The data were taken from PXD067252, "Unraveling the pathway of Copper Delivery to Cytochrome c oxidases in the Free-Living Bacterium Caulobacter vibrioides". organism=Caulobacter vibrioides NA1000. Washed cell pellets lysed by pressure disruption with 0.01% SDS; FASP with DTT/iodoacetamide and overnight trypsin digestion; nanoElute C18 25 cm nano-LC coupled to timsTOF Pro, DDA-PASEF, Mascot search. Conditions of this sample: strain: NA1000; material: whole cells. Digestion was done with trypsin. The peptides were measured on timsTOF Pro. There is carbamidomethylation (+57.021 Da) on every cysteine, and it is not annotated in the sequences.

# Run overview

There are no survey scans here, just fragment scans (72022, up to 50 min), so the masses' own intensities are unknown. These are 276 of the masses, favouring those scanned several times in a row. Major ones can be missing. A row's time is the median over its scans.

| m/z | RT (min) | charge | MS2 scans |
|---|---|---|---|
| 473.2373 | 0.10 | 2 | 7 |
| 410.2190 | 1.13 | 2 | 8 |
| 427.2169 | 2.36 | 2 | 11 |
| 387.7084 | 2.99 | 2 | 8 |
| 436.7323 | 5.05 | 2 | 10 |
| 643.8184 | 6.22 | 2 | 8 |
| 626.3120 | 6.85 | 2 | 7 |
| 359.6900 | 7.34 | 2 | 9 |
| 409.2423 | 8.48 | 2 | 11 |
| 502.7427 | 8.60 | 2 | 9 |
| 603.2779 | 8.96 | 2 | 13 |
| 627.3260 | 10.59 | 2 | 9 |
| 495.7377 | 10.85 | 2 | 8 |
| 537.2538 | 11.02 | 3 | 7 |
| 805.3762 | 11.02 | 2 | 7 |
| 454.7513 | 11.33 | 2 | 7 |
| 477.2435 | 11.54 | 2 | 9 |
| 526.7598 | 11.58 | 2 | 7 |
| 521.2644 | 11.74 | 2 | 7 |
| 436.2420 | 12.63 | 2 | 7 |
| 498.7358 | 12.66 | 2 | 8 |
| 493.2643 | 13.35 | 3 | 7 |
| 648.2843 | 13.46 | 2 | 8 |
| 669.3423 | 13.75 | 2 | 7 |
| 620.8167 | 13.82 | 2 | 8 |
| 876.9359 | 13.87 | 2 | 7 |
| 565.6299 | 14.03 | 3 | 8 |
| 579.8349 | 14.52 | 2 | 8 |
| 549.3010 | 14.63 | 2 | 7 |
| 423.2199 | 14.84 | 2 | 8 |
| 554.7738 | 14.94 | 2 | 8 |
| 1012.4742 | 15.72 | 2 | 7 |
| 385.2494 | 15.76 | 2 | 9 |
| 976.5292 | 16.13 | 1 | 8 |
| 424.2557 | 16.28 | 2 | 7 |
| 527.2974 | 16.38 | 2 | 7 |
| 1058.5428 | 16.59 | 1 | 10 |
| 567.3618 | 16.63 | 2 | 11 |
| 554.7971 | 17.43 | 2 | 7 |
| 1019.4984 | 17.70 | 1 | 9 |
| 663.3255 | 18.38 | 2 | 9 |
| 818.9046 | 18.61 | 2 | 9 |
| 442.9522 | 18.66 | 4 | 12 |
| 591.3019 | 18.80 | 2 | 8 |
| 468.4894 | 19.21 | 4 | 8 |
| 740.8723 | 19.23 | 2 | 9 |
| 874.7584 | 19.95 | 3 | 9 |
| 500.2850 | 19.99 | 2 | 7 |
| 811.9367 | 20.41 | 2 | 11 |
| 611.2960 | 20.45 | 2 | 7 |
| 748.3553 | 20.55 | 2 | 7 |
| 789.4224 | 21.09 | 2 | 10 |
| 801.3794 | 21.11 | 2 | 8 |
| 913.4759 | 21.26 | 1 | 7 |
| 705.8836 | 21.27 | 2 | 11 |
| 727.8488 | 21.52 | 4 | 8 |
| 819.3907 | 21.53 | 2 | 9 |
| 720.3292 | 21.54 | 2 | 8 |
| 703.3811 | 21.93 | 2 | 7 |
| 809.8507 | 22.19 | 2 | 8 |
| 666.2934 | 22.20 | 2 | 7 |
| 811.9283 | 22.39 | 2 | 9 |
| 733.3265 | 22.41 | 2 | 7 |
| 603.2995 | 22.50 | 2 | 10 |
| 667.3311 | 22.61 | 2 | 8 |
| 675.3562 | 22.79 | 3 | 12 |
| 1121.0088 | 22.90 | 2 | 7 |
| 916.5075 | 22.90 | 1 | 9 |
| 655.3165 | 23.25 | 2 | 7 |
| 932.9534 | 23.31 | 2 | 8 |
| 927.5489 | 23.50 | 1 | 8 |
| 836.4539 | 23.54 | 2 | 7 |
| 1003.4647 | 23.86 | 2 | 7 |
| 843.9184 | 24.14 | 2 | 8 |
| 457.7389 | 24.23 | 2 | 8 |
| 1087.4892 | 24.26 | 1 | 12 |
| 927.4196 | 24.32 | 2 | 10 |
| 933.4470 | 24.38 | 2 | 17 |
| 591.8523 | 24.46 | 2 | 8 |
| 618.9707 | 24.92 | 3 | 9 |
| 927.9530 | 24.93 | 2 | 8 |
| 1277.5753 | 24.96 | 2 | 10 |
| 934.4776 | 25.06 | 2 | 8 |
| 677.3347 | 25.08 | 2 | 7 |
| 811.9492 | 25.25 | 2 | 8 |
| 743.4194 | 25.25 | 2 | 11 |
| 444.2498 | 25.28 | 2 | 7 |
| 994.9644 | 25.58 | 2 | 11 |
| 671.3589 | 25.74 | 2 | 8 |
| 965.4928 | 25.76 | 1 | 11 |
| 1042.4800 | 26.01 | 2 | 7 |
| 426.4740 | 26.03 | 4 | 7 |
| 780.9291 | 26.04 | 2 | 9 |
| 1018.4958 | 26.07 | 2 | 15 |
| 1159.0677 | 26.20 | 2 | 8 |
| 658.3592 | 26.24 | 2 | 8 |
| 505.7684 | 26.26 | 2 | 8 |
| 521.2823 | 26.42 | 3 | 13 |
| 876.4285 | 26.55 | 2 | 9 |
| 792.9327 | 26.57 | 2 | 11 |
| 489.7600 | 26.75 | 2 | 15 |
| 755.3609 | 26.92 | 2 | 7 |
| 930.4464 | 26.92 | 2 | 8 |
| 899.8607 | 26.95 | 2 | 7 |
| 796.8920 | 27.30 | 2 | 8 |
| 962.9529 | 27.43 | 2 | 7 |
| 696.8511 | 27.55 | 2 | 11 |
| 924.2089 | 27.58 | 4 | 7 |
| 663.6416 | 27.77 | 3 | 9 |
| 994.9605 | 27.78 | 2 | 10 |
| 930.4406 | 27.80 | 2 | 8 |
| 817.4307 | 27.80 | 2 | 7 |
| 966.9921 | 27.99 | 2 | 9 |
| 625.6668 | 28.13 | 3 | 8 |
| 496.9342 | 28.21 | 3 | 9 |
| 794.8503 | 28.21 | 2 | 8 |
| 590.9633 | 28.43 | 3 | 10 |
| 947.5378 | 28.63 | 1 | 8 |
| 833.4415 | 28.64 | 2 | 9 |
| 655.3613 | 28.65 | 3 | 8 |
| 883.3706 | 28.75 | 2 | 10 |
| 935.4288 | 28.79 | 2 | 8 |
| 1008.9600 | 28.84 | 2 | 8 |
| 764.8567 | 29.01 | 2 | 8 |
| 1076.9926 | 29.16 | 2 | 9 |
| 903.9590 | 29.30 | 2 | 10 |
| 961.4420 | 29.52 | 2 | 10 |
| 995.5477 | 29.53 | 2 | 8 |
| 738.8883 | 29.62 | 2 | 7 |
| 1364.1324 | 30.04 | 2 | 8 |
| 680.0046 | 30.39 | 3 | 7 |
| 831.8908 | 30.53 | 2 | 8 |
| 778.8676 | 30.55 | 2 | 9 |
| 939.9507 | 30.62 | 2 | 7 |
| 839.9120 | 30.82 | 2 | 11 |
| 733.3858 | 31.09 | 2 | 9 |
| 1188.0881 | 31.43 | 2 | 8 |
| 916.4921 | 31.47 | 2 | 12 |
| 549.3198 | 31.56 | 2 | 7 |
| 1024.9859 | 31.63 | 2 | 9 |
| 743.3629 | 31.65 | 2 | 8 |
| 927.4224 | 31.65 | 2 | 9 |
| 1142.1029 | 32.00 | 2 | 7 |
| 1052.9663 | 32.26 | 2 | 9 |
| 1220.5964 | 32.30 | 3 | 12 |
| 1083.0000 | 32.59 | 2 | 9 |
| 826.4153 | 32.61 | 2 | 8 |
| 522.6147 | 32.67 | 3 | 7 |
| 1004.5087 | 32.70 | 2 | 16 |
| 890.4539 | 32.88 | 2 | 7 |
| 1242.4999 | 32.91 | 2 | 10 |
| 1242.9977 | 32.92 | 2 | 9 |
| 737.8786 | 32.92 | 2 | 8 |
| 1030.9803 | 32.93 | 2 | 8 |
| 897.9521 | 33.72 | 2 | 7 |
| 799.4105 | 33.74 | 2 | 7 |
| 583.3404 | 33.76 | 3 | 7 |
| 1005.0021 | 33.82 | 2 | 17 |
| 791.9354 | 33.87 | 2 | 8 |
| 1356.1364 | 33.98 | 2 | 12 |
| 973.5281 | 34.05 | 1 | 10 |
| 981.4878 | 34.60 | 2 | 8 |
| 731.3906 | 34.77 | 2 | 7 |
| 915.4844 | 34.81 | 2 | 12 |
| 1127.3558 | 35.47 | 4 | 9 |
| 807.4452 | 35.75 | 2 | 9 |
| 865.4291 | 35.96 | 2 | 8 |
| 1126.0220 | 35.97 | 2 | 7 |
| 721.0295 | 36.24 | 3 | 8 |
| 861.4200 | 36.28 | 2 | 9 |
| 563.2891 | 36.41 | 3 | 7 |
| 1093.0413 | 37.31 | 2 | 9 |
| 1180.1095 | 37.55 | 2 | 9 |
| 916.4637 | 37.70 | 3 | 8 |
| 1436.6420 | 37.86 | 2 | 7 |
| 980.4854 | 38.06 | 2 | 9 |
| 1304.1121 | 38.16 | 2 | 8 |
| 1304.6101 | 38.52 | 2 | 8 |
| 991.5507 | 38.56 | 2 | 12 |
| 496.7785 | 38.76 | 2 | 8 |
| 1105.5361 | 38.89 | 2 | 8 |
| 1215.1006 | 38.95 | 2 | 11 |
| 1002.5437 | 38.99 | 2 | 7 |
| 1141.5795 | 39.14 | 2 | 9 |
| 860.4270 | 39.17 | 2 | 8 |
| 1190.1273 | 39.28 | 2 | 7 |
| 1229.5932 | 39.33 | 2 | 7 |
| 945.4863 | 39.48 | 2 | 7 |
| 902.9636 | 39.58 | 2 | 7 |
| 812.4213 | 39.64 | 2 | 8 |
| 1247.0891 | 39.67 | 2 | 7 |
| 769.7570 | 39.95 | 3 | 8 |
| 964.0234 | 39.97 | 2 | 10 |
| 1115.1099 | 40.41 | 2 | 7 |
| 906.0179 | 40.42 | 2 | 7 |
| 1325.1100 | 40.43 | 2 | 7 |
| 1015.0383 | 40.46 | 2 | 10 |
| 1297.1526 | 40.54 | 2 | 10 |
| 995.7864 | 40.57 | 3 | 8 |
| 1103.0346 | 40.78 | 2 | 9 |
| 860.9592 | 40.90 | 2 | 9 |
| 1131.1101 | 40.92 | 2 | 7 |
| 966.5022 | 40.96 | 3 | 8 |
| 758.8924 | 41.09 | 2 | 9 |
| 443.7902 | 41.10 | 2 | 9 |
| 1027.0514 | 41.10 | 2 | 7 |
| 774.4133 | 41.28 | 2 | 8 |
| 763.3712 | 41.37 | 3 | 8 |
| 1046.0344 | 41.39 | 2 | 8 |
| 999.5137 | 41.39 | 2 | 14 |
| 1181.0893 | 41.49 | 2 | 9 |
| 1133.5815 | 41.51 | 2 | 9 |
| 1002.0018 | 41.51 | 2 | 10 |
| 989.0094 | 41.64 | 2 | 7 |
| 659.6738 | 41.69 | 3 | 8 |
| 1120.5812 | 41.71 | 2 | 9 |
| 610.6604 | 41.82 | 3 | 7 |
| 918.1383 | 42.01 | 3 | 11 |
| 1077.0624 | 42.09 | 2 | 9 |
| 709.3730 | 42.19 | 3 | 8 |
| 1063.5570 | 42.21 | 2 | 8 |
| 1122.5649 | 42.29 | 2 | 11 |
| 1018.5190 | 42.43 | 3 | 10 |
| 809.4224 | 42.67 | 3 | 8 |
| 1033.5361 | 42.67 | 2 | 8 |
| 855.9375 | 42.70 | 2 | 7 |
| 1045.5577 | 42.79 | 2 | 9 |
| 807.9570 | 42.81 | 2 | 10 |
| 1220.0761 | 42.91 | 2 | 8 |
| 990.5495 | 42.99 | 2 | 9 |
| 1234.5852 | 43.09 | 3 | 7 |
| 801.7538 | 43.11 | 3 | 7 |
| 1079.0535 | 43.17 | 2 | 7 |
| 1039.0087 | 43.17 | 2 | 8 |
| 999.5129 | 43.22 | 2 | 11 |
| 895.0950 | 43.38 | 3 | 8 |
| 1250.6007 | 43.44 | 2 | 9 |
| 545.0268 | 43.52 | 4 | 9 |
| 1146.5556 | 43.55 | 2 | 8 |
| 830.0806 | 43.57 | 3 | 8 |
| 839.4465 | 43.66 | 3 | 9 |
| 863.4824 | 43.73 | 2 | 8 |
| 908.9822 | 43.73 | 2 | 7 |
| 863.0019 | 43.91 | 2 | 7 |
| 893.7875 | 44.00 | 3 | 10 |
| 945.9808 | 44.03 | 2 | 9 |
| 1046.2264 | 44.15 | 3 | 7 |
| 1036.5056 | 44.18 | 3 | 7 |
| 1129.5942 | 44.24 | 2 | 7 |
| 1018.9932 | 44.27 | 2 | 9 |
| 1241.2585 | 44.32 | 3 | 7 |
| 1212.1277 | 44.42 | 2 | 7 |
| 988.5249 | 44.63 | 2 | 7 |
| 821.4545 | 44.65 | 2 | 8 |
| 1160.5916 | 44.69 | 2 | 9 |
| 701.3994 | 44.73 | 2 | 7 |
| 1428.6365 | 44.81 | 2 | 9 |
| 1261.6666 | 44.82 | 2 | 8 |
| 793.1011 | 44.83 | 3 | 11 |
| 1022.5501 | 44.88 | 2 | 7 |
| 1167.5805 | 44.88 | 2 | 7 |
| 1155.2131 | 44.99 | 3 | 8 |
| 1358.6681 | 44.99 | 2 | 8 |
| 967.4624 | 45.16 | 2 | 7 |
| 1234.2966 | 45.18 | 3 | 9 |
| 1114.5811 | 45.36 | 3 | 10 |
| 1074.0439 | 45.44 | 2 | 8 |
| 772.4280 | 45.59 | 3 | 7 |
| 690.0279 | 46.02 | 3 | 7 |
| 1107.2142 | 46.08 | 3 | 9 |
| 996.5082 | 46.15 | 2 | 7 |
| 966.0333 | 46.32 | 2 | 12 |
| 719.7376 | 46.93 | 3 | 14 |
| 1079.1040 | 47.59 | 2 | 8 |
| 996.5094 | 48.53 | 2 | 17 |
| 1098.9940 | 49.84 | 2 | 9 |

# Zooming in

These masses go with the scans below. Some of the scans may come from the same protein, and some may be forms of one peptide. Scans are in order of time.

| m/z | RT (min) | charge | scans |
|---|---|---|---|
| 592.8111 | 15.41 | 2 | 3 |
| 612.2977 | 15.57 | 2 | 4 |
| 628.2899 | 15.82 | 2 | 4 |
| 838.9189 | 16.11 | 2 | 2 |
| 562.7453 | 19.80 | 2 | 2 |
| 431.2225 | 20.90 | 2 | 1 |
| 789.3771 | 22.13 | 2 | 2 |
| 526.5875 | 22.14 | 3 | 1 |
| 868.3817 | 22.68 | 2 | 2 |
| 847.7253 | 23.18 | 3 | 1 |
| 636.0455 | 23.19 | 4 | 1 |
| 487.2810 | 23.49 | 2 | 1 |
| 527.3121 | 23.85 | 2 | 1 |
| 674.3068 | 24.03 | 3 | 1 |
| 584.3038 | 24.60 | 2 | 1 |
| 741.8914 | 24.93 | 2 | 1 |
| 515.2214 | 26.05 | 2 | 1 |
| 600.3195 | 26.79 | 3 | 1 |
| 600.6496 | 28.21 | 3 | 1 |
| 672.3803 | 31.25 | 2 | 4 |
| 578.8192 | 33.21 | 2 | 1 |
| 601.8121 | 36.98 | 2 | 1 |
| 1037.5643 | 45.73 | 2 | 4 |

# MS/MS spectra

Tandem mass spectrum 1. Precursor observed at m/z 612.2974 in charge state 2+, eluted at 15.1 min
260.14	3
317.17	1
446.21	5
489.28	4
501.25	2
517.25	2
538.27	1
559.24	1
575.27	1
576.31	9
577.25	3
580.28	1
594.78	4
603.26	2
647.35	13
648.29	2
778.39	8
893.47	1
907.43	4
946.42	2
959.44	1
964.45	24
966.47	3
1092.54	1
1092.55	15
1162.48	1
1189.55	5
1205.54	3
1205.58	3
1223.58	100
Annotated peaks: 489.28 -> y5, 576.31 -> y6, 647.35 -> y7, 778.39 -> y8, 907.43 -> y9, 964.45 -> y10, 1092.55 -> y11, 260.14 -> b2, 317.17 -> b3, 446.21 -> b4, 577.25 -> b5, 648.29 -> b6, 946.42 -> y10-H2O, 538.27 -> y11-NH3(2+), 559.24 -> b5-H2O, 1223.58 -> precursor
Top hit: MKGEMASGGVTR (confidence 0.99)

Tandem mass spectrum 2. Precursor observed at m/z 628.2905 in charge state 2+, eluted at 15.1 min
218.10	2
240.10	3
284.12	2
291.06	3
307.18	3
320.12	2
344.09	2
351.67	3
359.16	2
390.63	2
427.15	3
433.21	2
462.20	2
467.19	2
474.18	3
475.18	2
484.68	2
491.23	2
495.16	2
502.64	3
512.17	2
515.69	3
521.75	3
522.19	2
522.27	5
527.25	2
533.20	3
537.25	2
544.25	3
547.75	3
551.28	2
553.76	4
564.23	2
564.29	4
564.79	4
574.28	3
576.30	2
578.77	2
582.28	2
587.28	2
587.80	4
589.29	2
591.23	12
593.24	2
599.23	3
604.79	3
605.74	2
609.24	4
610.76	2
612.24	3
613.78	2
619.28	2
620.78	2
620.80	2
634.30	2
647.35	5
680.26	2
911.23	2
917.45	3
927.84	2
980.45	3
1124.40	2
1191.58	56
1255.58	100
Against scan 1, this peptide measures about 31.99 Da heavier. The peaks in common include that scan's y6 and y7. Shifted by that mass: that scan's b5 to 609.24.
Annotated peaks: 576.30 -> y6, 647.35 -> y7, 980.45 -> y10, 462.20 -> b4, 609.24 -> b5, 591.23 -> b5-H2O, 619.28 -> precursor-H2O(2+), 1255.58 -> precursor
Top hit: M(ox)KGEM(ox)ASGGVTR (confidence 0.90)

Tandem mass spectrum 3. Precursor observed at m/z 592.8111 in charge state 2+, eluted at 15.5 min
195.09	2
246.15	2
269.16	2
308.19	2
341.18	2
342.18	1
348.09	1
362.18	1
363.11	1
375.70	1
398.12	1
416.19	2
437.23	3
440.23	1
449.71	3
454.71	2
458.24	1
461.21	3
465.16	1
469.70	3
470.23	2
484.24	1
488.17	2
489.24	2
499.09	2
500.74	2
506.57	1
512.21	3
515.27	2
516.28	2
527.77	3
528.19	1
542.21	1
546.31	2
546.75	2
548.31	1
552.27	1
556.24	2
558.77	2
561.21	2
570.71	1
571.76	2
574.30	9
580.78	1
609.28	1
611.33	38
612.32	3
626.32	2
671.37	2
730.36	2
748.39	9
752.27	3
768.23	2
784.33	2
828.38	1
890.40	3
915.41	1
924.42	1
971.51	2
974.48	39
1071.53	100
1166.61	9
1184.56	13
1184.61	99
Annotated peaks: 611.33 -> y6, 748.39 -> y7, 974.48 -> y9, 1071.53 -> y10, 308.19 -> b3, 574.30 -> b5, 440.23 -> y4-NH3, 546.31 -> a5, 1184.61 -> precursor, 461.21 -> int. PPEH
Top hit: LPPEHPGPQGR (confidence 0.99)

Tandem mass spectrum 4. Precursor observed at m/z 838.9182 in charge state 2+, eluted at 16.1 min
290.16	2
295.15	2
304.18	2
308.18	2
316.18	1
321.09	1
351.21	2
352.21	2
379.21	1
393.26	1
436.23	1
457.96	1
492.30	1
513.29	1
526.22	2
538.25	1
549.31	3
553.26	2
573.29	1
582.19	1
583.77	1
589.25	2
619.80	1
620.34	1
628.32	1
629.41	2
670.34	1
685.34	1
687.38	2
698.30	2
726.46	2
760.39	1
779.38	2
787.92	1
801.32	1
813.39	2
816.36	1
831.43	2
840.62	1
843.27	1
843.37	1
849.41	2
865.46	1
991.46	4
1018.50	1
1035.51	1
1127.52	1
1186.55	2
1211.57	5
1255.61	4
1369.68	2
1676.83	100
Annotated peaks: 779.38 -> y7, 991.46 -> y9, 1369.68 -> y13, 685.34 -> y13(2+), 492.30 -> b5, 549.31 -> b6, 1035.51 -> b10, 295.15 -> y2-NH3, 619.80 -> y12-H2O(2+), 290.16 -> b3-H2O, 1676.83 -> precursor
Top hit: IGHIAGHPDHAASTHR (confidence 0.90)

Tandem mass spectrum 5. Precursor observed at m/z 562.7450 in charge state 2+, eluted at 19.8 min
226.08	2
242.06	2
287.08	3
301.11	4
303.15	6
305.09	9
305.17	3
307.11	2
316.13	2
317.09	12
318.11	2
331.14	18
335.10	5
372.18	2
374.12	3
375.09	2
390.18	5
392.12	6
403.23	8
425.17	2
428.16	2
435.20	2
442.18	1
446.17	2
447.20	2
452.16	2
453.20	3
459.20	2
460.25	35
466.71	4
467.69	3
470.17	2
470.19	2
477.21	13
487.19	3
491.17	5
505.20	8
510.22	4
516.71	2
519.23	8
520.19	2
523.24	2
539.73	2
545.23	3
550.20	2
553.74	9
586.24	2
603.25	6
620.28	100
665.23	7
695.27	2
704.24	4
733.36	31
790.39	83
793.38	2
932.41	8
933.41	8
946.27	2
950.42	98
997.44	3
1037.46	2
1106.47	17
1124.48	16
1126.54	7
Annotated peaks: 403.23 -> y3, 460.25 -> y4, 620.28 -> y5, 733.36 -> y6, 790.39 -> y7, 950.42 -> y8, 1037.46 -> y9, 519.23 -> y9(2+), 335.10 -> b3, 392.12 -> b4, 505.20 -> b5, 665.23 -> b6, 603.25 -> y5-NH3, 932.41 -> y8-H2O, 933.41 -> y8-NH3, 466.71 -> y8-H2O(2+), 510.22 -> y9-H2O(2+), 317.09 -> b3-H2O, 374.12 -> b4-H2O, 487.19 -> b5-H2O, 704.24 -> b7-H2O, 307.11 -> a3, 477.21 -> a5, 553.74 -> precursor-H2O(2+), 1124.48 -> precursor, 287.08 -> int. SCG-H2O, 305.09 -> int. SCG, 331.14 -> int. CGL, 446.17 -> int. CGVE, 491.17 -> int. CGLC
Top hit: SSCGLCGVER (confidence 0.99)

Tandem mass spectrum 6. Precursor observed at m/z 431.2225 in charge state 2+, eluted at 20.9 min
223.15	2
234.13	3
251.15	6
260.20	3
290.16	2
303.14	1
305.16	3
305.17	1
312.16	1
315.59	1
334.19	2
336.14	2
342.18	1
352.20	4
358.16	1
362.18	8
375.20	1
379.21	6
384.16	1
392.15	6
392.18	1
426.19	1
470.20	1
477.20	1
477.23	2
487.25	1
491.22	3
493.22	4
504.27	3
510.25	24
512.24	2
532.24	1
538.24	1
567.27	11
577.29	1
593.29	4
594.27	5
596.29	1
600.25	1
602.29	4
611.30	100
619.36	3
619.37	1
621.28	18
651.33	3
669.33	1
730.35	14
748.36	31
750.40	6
Annotated peaks: 379.21 -> y3, 510.25 -> y4, 611.30 -> y5, 748.36 -> y6, 251.15 -> b2, 352.20 -> b3, 305.16 -> y2-NH3, 362.18 -> y3-NH3, 493.22 -> y4-NH3, 593.29 -> y5-H2O, 594.27 -> y5-NH3, 730.35 -> y6-H2O, 334.19 -> b3-H2O, 223.15 -> a2, 336.14 -> int. MGF
Top hit: IHTMGFR (confidence 0.99)

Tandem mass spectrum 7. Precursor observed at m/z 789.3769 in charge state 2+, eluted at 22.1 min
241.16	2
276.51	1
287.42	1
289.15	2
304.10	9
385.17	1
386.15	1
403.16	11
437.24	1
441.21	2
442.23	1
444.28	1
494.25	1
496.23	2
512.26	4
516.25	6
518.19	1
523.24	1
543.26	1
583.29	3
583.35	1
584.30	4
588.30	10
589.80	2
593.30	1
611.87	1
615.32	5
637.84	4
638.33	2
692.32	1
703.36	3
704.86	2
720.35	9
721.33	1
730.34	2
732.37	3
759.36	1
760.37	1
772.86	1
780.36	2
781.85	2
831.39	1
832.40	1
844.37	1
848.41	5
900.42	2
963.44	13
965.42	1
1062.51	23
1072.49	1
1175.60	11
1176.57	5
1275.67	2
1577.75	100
Annotated peaks: 441.21 -> y3, 512.26 -> y4, 583.29 -> y5, 720.35 -> y6, 848.41 -> y7, 963.44 -> y8, 1062.51 -> y9, 1175.60 -> y10, 588.30 -> y10(2+), 637.84 -> y11(2+), 703.36 -> y12(2+), 304.10 -> b3, 403.16 -> b4, 516.25 -> b5, 615.32 -> b6, 730.34 -> b7, 494.25 -> y4-H2O, 831.39 -> y7-NH3, 523.24 -> y9-NH3(2+), 780.36 -> precursor-H2O(2+), 1577.75 -> precursor, 832.40 -> y7-NH3+i
Top hit: DGMVIVDQHAAHER (confidence 0.99)

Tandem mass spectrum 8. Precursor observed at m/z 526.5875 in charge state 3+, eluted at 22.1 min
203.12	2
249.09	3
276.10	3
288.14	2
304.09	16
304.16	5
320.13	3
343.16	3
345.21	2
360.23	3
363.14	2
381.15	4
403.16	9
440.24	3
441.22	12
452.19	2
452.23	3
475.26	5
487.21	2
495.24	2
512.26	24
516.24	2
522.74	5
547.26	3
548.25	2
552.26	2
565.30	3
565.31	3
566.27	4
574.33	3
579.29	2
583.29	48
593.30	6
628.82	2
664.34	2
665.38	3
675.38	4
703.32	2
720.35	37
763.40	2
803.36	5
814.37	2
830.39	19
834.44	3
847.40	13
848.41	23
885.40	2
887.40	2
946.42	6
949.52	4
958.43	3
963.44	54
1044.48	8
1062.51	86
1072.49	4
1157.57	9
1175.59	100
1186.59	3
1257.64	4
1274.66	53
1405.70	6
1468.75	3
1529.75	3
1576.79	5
The same neutral mass as scan 7, at another charge and at about the same time. The peaks in common include scan 7's y3, y4, y5, y6, y7, y8, y9 and y10.
Annotated peaks: 304.16 -> y2, 441.22 -> y3, 512.26 -> y4, 583.29 -> y5, 720.35 -> y6, 848.41 -> y7, 963.44 -> y8, 1062.51 -> y9, 1175.59 -> y10, 1274.66 -> y11, 1405.70 -> y12, 304.09 -> b3, 403.16 -> b4, 566.27 -> y5-NH3, 703.32 -> y6-NH3, 946.42 -> y8-NH3, 1044.48 -> y9-H2O, 522.74 -> y9-H2O(2+), 1157.57 -> y10-H2O, 579.29 -> y10-H2O(2+), 1257.64 -> y11-NH3, 628.82 -> y11-H2O(2+), 276.10 -> a3, 288.14 -> int. GMV, 343.16 -> int. VDQ, 381.15 -> int. DQH, 452.19 -> int. DQHA
Top hit: DGMVIVDQHAAHER (confidence 0.99)

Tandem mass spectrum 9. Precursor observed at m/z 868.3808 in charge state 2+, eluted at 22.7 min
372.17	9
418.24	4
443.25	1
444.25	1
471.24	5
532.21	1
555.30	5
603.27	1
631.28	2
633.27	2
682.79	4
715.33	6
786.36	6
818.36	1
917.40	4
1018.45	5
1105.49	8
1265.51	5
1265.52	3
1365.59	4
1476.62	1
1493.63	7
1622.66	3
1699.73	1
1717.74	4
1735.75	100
Annotated peaks: 418.24 -> y4, 555.30 -> y5, 715.33 -> y6, 786.36 -> y7, 917.40 -> y8, 1018.45 -> y9, 1105.49 -> y10, 1265.52 -> y11, 633.27 -> y11(2+), 682.79 -> y12(2+), 1493.63 -> y13, 1622.66 -> y14, 372.17 -> b3, 471.24 -> b4, 631.28 -> b5, 1476.62 -> y13-NH3, 443.25 -> a4, 1735.75 -> precursor
Top hit: LEEVCSTMACHGSVR (confidence 0.99)

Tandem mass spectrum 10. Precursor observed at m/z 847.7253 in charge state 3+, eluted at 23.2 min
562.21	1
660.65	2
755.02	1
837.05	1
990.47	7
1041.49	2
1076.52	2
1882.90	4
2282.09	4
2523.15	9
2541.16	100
Annotated peaks: 1882.90 -> y16, 990.47 -> y17(2+), 1076.52 -> y19(2+), 562.21 -> b5, 2541.16 -> precursor
Top hit: EMEATPHSGQCNHGRPTYVELK (confidence 0.60); other (confidence 0.40)

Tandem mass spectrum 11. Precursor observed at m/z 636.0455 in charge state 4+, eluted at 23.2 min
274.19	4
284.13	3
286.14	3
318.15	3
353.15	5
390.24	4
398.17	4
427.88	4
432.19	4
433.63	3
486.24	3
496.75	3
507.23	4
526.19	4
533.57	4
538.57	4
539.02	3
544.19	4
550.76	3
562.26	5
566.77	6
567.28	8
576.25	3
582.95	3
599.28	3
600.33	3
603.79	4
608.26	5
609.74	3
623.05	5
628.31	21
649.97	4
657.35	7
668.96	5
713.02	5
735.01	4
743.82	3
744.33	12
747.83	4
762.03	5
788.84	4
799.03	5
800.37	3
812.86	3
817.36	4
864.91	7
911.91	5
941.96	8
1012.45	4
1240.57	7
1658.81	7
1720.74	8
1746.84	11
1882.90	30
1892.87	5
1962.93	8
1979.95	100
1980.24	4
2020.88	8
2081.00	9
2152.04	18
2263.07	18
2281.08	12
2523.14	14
Annotated peaks: 600.33 -> y10(2+), 657.35 -> y11(2+), 1658.81 -> y14, 1882.90 -> y16, 941.96 -> y16(2+), 628.31 -> y16(3+), 1979.95 -> y17, 2081.00 -> y18, 2152.04 -> y19, 2281.08 -> y20, 603.79 -> y21(4+), 799.03 -> b21(3+), 864.91 -> y15-NH3(2+), 1962.93 -> y17-NH3, 2263.07 -> y20-H2O, 507.23 -> int. PHSGQ
Top hit: EMEATPHSGQCNHGRPTYVELK (confidence 0.90)

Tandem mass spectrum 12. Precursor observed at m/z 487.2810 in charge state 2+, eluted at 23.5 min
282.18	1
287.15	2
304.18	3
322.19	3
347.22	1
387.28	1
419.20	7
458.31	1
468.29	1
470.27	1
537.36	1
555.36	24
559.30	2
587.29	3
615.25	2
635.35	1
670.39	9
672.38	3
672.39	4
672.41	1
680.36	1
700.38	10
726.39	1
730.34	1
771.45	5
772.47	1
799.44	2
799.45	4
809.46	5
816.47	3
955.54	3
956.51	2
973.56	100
Annotated peaks: 387.28 -> y3, 458.31 -> y4, 555.36 -> y5, 670.39 -> y6, 304.18 -> b2, 419.20 -> b3, 587.29 -> b5, 700.38 -> b6, 799.45 -> b7, 809.46 -> y7-NH3, 287.15 -> b2-NH3, 559.30 -> a5, 771.45 -> a7, 973.56 -> precursor, 282.18 -> int. PAL
Top hit: FRDPALVR (confidence 0.99)

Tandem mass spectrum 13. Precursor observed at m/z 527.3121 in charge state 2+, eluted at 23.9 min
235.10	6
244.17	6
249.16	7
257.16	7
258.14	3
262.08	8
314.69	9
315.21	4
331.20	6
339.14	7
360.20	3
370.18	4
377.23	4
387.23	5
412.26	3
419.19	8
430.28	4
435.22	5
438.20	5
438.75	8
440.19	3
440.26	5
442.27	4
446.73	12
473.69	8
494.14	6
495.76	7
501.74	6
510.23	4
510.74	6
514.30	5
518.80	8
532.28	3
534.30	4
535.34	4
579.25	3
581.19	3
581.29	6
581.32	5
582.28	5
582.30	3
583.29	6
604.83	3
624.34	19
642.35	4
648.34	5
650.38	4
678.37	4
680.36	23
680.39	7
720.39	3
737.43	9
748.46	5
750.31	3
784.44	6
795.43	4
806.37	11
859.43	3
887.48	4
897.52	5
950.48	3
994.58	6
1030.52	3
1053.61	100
Annotated peaks: 430.28 -> y4, 642.35 -> y6, 784.44 -> y8, 897.52 -> y9, 412.26 -> b4, 624.34 -> b6, 737.43 -> b7, 440.26 -> b9(2+), 720.39 -> b7-NH3, 518.80 -> precursor-NH3(2+), 1053.61 -> precursor
Top hit: RLAAPDIAAR (confidence 0.90)

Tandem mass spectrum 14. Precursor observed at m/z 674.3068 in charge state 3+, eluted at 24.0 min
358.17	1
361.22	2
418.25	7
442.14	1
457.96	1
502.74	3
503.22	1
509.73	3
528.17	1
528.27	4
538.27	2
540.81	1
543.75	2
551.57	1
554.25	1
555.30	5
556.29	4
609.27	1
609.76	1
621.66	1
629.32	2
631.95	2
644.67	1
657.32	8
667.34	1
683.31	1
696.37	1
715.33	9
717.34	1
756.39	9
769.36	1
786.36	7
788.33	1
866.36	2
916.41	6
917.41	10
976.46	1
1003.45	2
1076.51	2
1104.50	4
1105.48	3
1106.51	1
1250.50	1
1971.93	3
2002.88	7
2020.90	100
Relative to scan 9, this peptide measures about 285.15 Da heavier. Recurring here: that scan's y4, y5, y6, y7, y8 and y10. Shifted by that mass: that scan's b3 to 657.32 (b5 here), b4 to 756.39 (b6 here), b5 to 916.41 (b7 here).
Annotated peaks: 361.22 -> y3, 418.25 -> y4, 555.30 -> y5, 715.33 -> y6, 358.17 -> y6(2+), 786.36 -> y7, 917.41 -> y8, 509.73 -> y9(2+), 1105.48 -> y10, 528.27 -> b4, 657.32 -> b5, 756.39 -> b6, 916.41 -> b7, 1003.45 -> b8, 1104.50 -> b9, 538.27 -> y5-NH3, 543.75 -> b9-H2O(2+), 609.27 -> b10-H2O(2+), 609.76 -> b10-NH3(2+), 629.32 -> a5, 1076.51 -> a9, 2020.90 -> precursor
Top hit: ERLEEVCSTMACHGSVR (confidence 0.99)

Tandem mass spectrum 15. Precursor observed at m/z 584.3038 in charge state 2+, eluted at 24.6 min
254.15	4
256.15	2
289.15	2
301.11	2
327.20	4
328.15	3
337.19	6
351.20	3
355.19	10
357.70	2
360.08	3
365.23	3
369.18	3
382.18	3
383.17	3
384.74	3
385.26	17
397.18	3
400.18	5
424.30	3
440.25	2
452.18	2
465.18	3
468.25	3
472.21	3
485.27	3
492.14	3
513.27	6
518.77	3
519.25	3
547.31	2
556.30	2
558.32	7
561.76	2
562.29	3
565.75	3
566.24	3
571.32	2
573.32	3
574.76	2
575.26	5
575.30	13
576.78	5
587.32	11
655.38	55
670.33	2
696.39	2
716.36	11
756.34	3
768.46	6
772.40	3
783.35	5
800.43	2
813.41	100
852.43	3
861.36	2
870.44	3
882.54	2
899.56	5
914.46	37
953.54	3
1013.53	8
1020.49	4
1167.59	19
Annotated peaks: 385.26 -> y3, 587.32 -> y5, 716.36 -> y6, 813.41 -> y7, 914.46 -> y8, 1013.53 -> y9, 254.15 -> b3, 355.19 -> b4, 783.35 -> b8, 337.19 -> b4-H2O, 575.30 -> precursor-H2O(2+), 1167.59 -> precursor, 328.15 -> int. TPE
Top hit: GPVTPESDPIR (confidence 0.99)
Further peaks fit a co-eluting peptide: VDGQLPPGVTGK, 2+, precursor 584.32. Ions: 400.18 -> b4, 513.27 -> b5, 558.32 -> y6, 655.38 -> y7, 768.46 -> y8, 953.54 -> y10

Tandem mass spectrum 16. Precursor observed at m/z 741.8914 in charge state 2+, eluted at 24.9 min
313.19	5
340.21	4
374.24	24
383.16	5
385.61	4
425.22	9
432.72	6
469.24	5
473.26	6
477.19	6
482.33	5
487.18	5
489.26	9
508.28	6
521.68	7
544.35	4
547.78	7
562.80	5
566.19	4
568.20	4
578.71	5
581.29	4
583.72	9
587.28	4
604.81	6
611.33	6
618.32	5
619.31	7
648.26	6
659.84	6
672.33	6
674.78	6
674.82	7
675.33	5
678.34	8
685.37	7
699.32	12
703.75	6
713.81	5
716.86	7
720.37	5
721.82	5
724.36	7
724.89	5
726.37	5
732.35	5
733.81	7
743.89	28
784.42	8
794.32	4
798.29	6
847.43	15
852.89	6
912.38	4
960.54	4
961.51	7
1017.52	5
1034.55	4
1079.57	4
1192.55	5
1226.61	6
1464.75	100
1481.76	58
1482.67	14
Annotated peaks: none made
Top hit: none found

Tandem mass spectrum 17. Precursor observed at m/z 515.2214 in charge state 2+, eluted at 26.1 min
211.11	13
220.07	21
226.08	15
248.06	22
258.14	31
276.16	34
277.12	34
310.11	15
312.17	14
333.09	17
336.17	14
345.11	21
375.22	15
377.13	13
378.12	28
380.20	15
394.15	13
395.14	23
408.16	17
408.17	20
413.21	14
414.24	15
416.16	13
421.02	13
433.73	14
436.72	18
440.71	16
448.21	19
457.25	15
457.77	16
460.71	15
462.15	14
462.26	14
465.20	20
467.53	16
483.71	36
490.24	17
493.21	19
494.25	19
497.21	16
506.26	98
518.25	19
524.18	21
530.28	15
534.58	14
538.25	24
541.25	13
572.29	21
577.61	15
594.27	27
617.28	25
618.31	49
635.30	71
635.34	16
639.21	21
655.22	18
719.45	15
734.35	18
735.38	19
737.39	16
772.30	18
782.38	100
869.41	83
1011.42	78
Annotated peaks: 276.16 -> y2, 375.22 -> y3, 506.26 -> y4, 635.30 -> y5, 782.38 -> y6, 869.41 -> y7, 395.14 -> b3, 524.18 -> b4, 655.22 -> b5, 258.14 -> y2-H2O, 377.13 -> b3-H2O, 408.16 -> int. FEM
Top hit: CSFEMVEK (confidence 0.99)

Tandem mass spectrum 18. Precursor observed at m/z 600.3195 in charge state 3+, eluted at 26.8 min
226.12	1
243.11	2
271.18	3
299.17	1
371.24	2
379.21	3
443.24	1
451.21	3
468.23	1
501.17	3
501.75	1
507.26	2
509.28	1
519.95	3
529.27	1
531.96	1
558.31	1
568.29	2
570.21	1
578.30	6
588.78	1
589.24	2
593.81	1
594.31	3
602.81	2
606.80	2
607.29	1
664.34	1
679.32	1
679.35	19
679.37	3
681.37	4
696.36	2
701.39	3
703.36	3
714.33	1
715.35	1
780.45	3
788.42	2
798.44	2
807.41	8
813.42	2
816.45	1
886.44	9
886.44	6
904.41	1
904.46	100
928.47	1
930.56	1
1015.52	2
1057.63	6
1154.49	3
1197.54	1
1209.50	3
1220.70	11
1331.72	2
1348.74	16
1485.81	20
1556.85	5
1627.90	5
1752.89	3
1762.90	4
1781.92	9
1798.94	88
Annotated peaks: 371.24 -> y3, 1057.63 -> y9, 1220.70 -> y10, 1348.74 -> y11, 1485.81 -> y12, 1556.85 -> y13, 1627.90 -> y14, 243.11 -> b3, 451.21 -> b5, 681.37 -> y6-NH3, 780.45 -> y7-NH3, 1331.72 -> y11-NH3, 594.31 -> precursor-H2O(3+), 1798.94 -> precursor
Top hit: GNAAHQYLFVNGRPVR (confidence 0.90)

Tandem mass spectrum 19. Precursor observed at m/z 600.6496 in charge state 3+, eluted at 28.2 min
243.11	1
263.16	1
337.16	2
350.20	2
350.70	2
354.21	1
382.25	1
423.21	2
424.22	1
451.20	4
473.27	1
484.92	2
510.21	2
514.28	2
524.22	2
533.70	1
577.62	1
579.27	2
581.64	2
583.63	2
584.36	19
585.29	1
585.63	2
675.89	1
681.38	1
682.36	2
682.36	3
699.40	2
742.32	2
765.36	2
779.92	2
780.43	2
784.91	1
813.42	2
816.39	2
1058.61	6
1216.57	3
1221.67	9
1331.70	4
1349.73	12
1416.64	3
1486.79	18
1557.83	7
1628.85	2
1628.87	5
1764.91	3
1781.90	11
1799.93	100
Against scan 18, this peptide measures about 0.99 Da heavier. Recurring here: scan 18's b3 and b5. Moved by the same mass: scan 18's y9 to 1058.61, y10 to 1221.67, y11 to 1349.73, y12 to 1486.79, y13 to 1557.83.
Annotated peaks: 584.36 -> y5, 699.40 -> y6, 350.20 -> y6(2+), 473.27 -> y8(2+), 1058.61 -> y9, 1221.67 -> y10, 1349.73 -> y11, 1486.79 -> y12, 1557.83 -> y13, 1628.87 -> y14, 581.64 -> y15(3+), 243.11 -> b3, 451.20 -> b5, 742.32 -> b7, 1216.57 -> b11, 813.42 -> b15(2+), 354.21 -> y3-NH3, 682.36 -> y6-NH3, 423.21 -> a5, 1799.93 -> precursor, 337.16 -> int. AHQ
Top hit: GNAAHQYLFVN(deam)GRPVR (confidence 0.99)

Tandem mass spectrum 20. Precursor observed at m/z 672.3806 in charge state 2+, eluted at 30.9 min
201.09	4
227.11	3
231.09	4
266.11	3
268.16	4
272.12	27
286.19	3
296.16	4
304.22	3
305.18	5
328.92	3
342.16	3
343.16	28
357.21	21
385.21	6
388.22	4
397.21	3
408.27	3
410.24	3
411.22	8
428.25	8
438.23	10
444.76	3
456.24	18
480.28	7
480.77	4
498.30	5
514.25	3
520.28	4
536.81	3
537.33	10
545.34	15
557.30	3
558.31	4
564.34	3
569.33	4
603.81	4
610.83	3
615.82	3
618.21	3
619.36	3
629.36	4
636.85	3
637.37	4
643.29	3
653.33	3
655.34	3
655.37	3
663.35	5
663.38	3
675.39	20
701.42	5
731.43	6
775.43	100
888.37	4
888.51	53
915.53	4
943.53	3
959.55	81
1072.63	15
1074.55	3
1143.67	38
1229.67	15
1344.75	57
Annotated peaks: 545.34 -> y4, 775.43 -> y6, 388.22 -> y6(2+), 888.51 -> y7, 444.76 -> y7(2+), 959.55 -> y8, 480.28 -> y8(2+), 1072.63 -> y9, 1143.67 -> y10, 636.85 -> y11(2+), 201.09 -> b2, 272.12 -> b3, 385.21 -> b4, 456.24 -> b5, 569.33 -> b6, 286.19 -> y2-NH3, 438.23 -> b5-H2O, 357.21 -> a4, 428.25 -> a5, 663.38 -> precursor-H2O(2+)
Top hit: AEALAITEEIKR (confidence 0.99)

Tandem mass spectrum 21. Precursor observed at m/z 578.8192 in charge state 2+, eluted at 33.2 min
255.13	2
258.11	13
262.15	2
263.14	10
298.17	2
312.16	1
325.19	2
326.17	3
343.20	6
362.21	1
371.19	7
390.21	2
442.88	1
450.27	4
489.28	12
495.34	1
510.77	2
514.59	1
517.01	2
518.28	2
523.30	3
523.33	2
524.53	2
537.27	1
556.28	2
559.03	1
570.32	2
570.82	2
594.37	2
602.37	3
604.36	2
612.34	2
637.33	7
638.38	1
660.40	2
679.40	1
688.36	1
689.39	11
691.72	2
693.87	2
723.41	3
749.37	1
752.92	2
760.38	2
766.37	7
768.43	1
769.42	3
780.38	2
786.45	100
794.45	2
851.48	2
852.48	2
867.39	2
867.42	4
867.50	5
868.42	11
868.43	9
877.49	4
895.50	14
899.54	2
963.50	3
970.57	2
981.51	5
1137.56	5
Annotated peaks: 489.28 -> y5, 602.37 -> y6, 689.39 -> y7, 786.45 -> y8, 899.54 -> y9, 450.27 -> y9(2+), 970.57 -> y10, 258.11 -> b3, 371.19 -> b4, 768.43 -> y8-H2O, 769.42 -> y8-NH3, 537.27 -> b6-H2O, 343.20 -> a4, 298.17 -> int. LPS
Top hit: GEALPSIGSVAR (confidence 0.99)

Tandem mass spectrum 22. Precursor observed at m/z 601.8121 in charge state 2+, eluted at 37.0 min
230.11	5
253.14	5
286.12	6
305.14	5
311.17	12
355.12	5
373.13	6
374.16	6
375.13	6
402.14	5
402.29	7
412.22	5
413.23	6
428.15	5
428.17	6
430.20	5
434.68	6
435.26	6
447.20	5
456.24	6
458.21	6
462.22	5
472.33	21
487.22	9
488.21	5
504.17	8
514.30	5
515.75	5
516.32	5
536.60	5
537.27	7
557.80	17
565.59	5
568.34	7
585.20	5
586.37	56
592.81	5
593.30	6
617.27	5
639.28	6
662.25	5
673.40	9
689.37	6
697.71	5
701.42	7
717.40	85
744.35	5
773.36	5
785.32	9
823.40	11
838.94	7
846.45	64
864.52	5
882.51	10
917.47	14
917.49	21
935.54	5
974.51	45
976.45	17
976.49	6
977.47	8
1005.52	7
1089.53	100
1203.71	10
Annotated peaks: 472.33 -> y4, 586.37 -> y5, 717.40 -> y6, 846.45 -> y7, 917.49 -> y8, 974.51 -> y9, 1089.53 -> y10, 617.27 -> b6, 785.32 -> b8-NH3, 592.81 -> precursor-H2O(2+), 593.30 -> precursor-NH3(2+), 373.13 -> int. N(deam)GAE, 375.13 -> int. EMN
Top hit: LN(deam)GAEMNALLR (confidence 0.99)

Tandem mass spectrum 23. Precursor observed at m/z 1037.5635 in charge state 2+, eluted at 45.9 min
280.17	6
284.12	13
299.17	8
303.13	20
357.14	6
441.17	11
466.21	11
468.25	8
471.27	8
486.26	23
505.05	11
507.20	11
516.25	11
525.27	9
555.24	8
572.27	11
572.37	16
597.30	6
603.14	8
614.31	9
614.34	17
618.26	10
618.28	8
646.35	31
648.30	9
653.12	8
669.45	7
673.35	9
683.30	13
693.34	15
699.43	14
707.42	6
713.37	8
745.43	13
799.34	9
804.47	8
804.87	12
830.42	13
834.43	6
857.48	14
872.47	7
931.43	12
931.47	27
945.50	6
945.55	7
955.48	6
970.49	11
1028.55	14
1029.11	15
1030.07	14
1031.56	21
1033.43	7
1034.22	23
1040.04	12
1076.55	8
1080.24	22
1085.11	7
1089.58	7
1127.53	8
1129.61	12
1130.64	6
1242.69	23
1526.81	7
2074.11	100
Annotated peaks: 646.35 -> y6, 745.43 -> y7, 931.47 -> y9, 1129.61 -> y11, 1242.69 -> y12, 486.26 -> b5, 614.31 -> b7, 945.50 -> b10, 468.25 -> b5-H2O, 525.27 -> b6-H2O, 1028.55 -> precursor-H2O(2+), 2074.11 -> precursor
Top hit: LTAEAGAFAIVVEGVAESLAR (confidence 0.90)

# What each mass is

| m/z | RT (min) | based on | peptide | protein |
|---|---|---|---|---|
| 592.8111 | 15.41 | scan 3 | LPPEHPGPQGR | mutL |
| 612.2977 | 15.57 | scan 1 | MKGEMASGGVTR | mutL |
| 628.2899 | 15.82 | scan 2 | M(ox)KGEM(ox)ASGGVTR | mutL |
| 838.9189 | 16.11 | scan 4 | IGHIAGHPDHAASTHR | LacI-family transcriptional regulator (A0A0H3C5A4) |
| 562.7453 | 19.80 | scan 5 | SSCGLCGVER | fdhD |
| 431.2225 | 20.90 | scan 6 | IHTMGFR | mutL |
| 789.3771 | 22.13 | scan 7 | DGMVIVDQHAAHER | mutL |
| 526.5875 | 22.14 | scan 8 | DGMVIVDQHAAHER | mutL |
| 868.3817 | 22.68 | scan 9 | LEEVCSTMACHGSVR | mutL |
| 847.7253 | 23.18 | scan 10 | EMEATPHSGQCNHGRPTYVELK (uncertain) | mutL, if the peptide is right |
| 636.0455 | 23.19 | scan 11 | EMEATPHSGQCNHGRPTYVELK | mutL |
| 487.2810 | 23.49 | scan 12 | FRDPALVR | mutL |
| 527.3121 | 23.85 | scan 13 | RLAAPDIAAR | panB |
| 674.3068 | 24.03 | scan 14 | ERLEEVCSTMACHGSVR | mutL |
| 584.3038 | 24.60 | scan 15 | GPVTPESDPIR | Urea carboxylase-associated protein 2 (A0A0H3C8G8) |
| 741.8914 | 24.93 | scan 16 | not assigned | - |
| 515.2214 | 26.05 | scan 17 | CSFEMVEK | fdhD |
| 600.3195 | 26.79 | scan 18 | GNAAHQYLFVNGRPVR | mutL |
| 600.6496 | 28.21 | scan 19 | GNAAHQYLFVN(deam)GRPVR | mutL |
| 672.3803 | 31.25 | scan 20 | AEALAITEEIKR | mutL |
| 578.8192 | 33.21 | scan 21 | GEALPSIGSVAR | mutL |
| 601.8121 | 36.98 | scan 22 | LN(deam)GAEMNALLR | mutL |
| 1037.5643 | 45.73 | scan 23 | LTAEAGAFAIVVEGVAESLAR | panB |

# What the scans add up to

- Scans 1, 2, 3, 6, 7, 8, 9, 11, 12, 14, 18, 19, 20, 21 and 22: 12 peptides of DNA mismatch repair protein MutL (mutL, B8H173). These scans cover residues 93-111, 171-182, 204-214, 254-269, 317-324, 466-479, 485-496, 573-589 and 594-626 of its 637 residues. Scan 10 may belong here too.
- Scans 5 and 17: 2 peptides of Sulfur carrier protein FdhD (fdhD, A0A0H3C7T3). These scans cover residues 107-116 and 209-216 of its 272 residues.
- Scans 13 and 23: 2 peptides of 3-methyl-2-oxobutanoate hydroxymethyltransferase (panB, B8GVL8). These scans cover residues 11-20 and 177-197 of its 275 residues.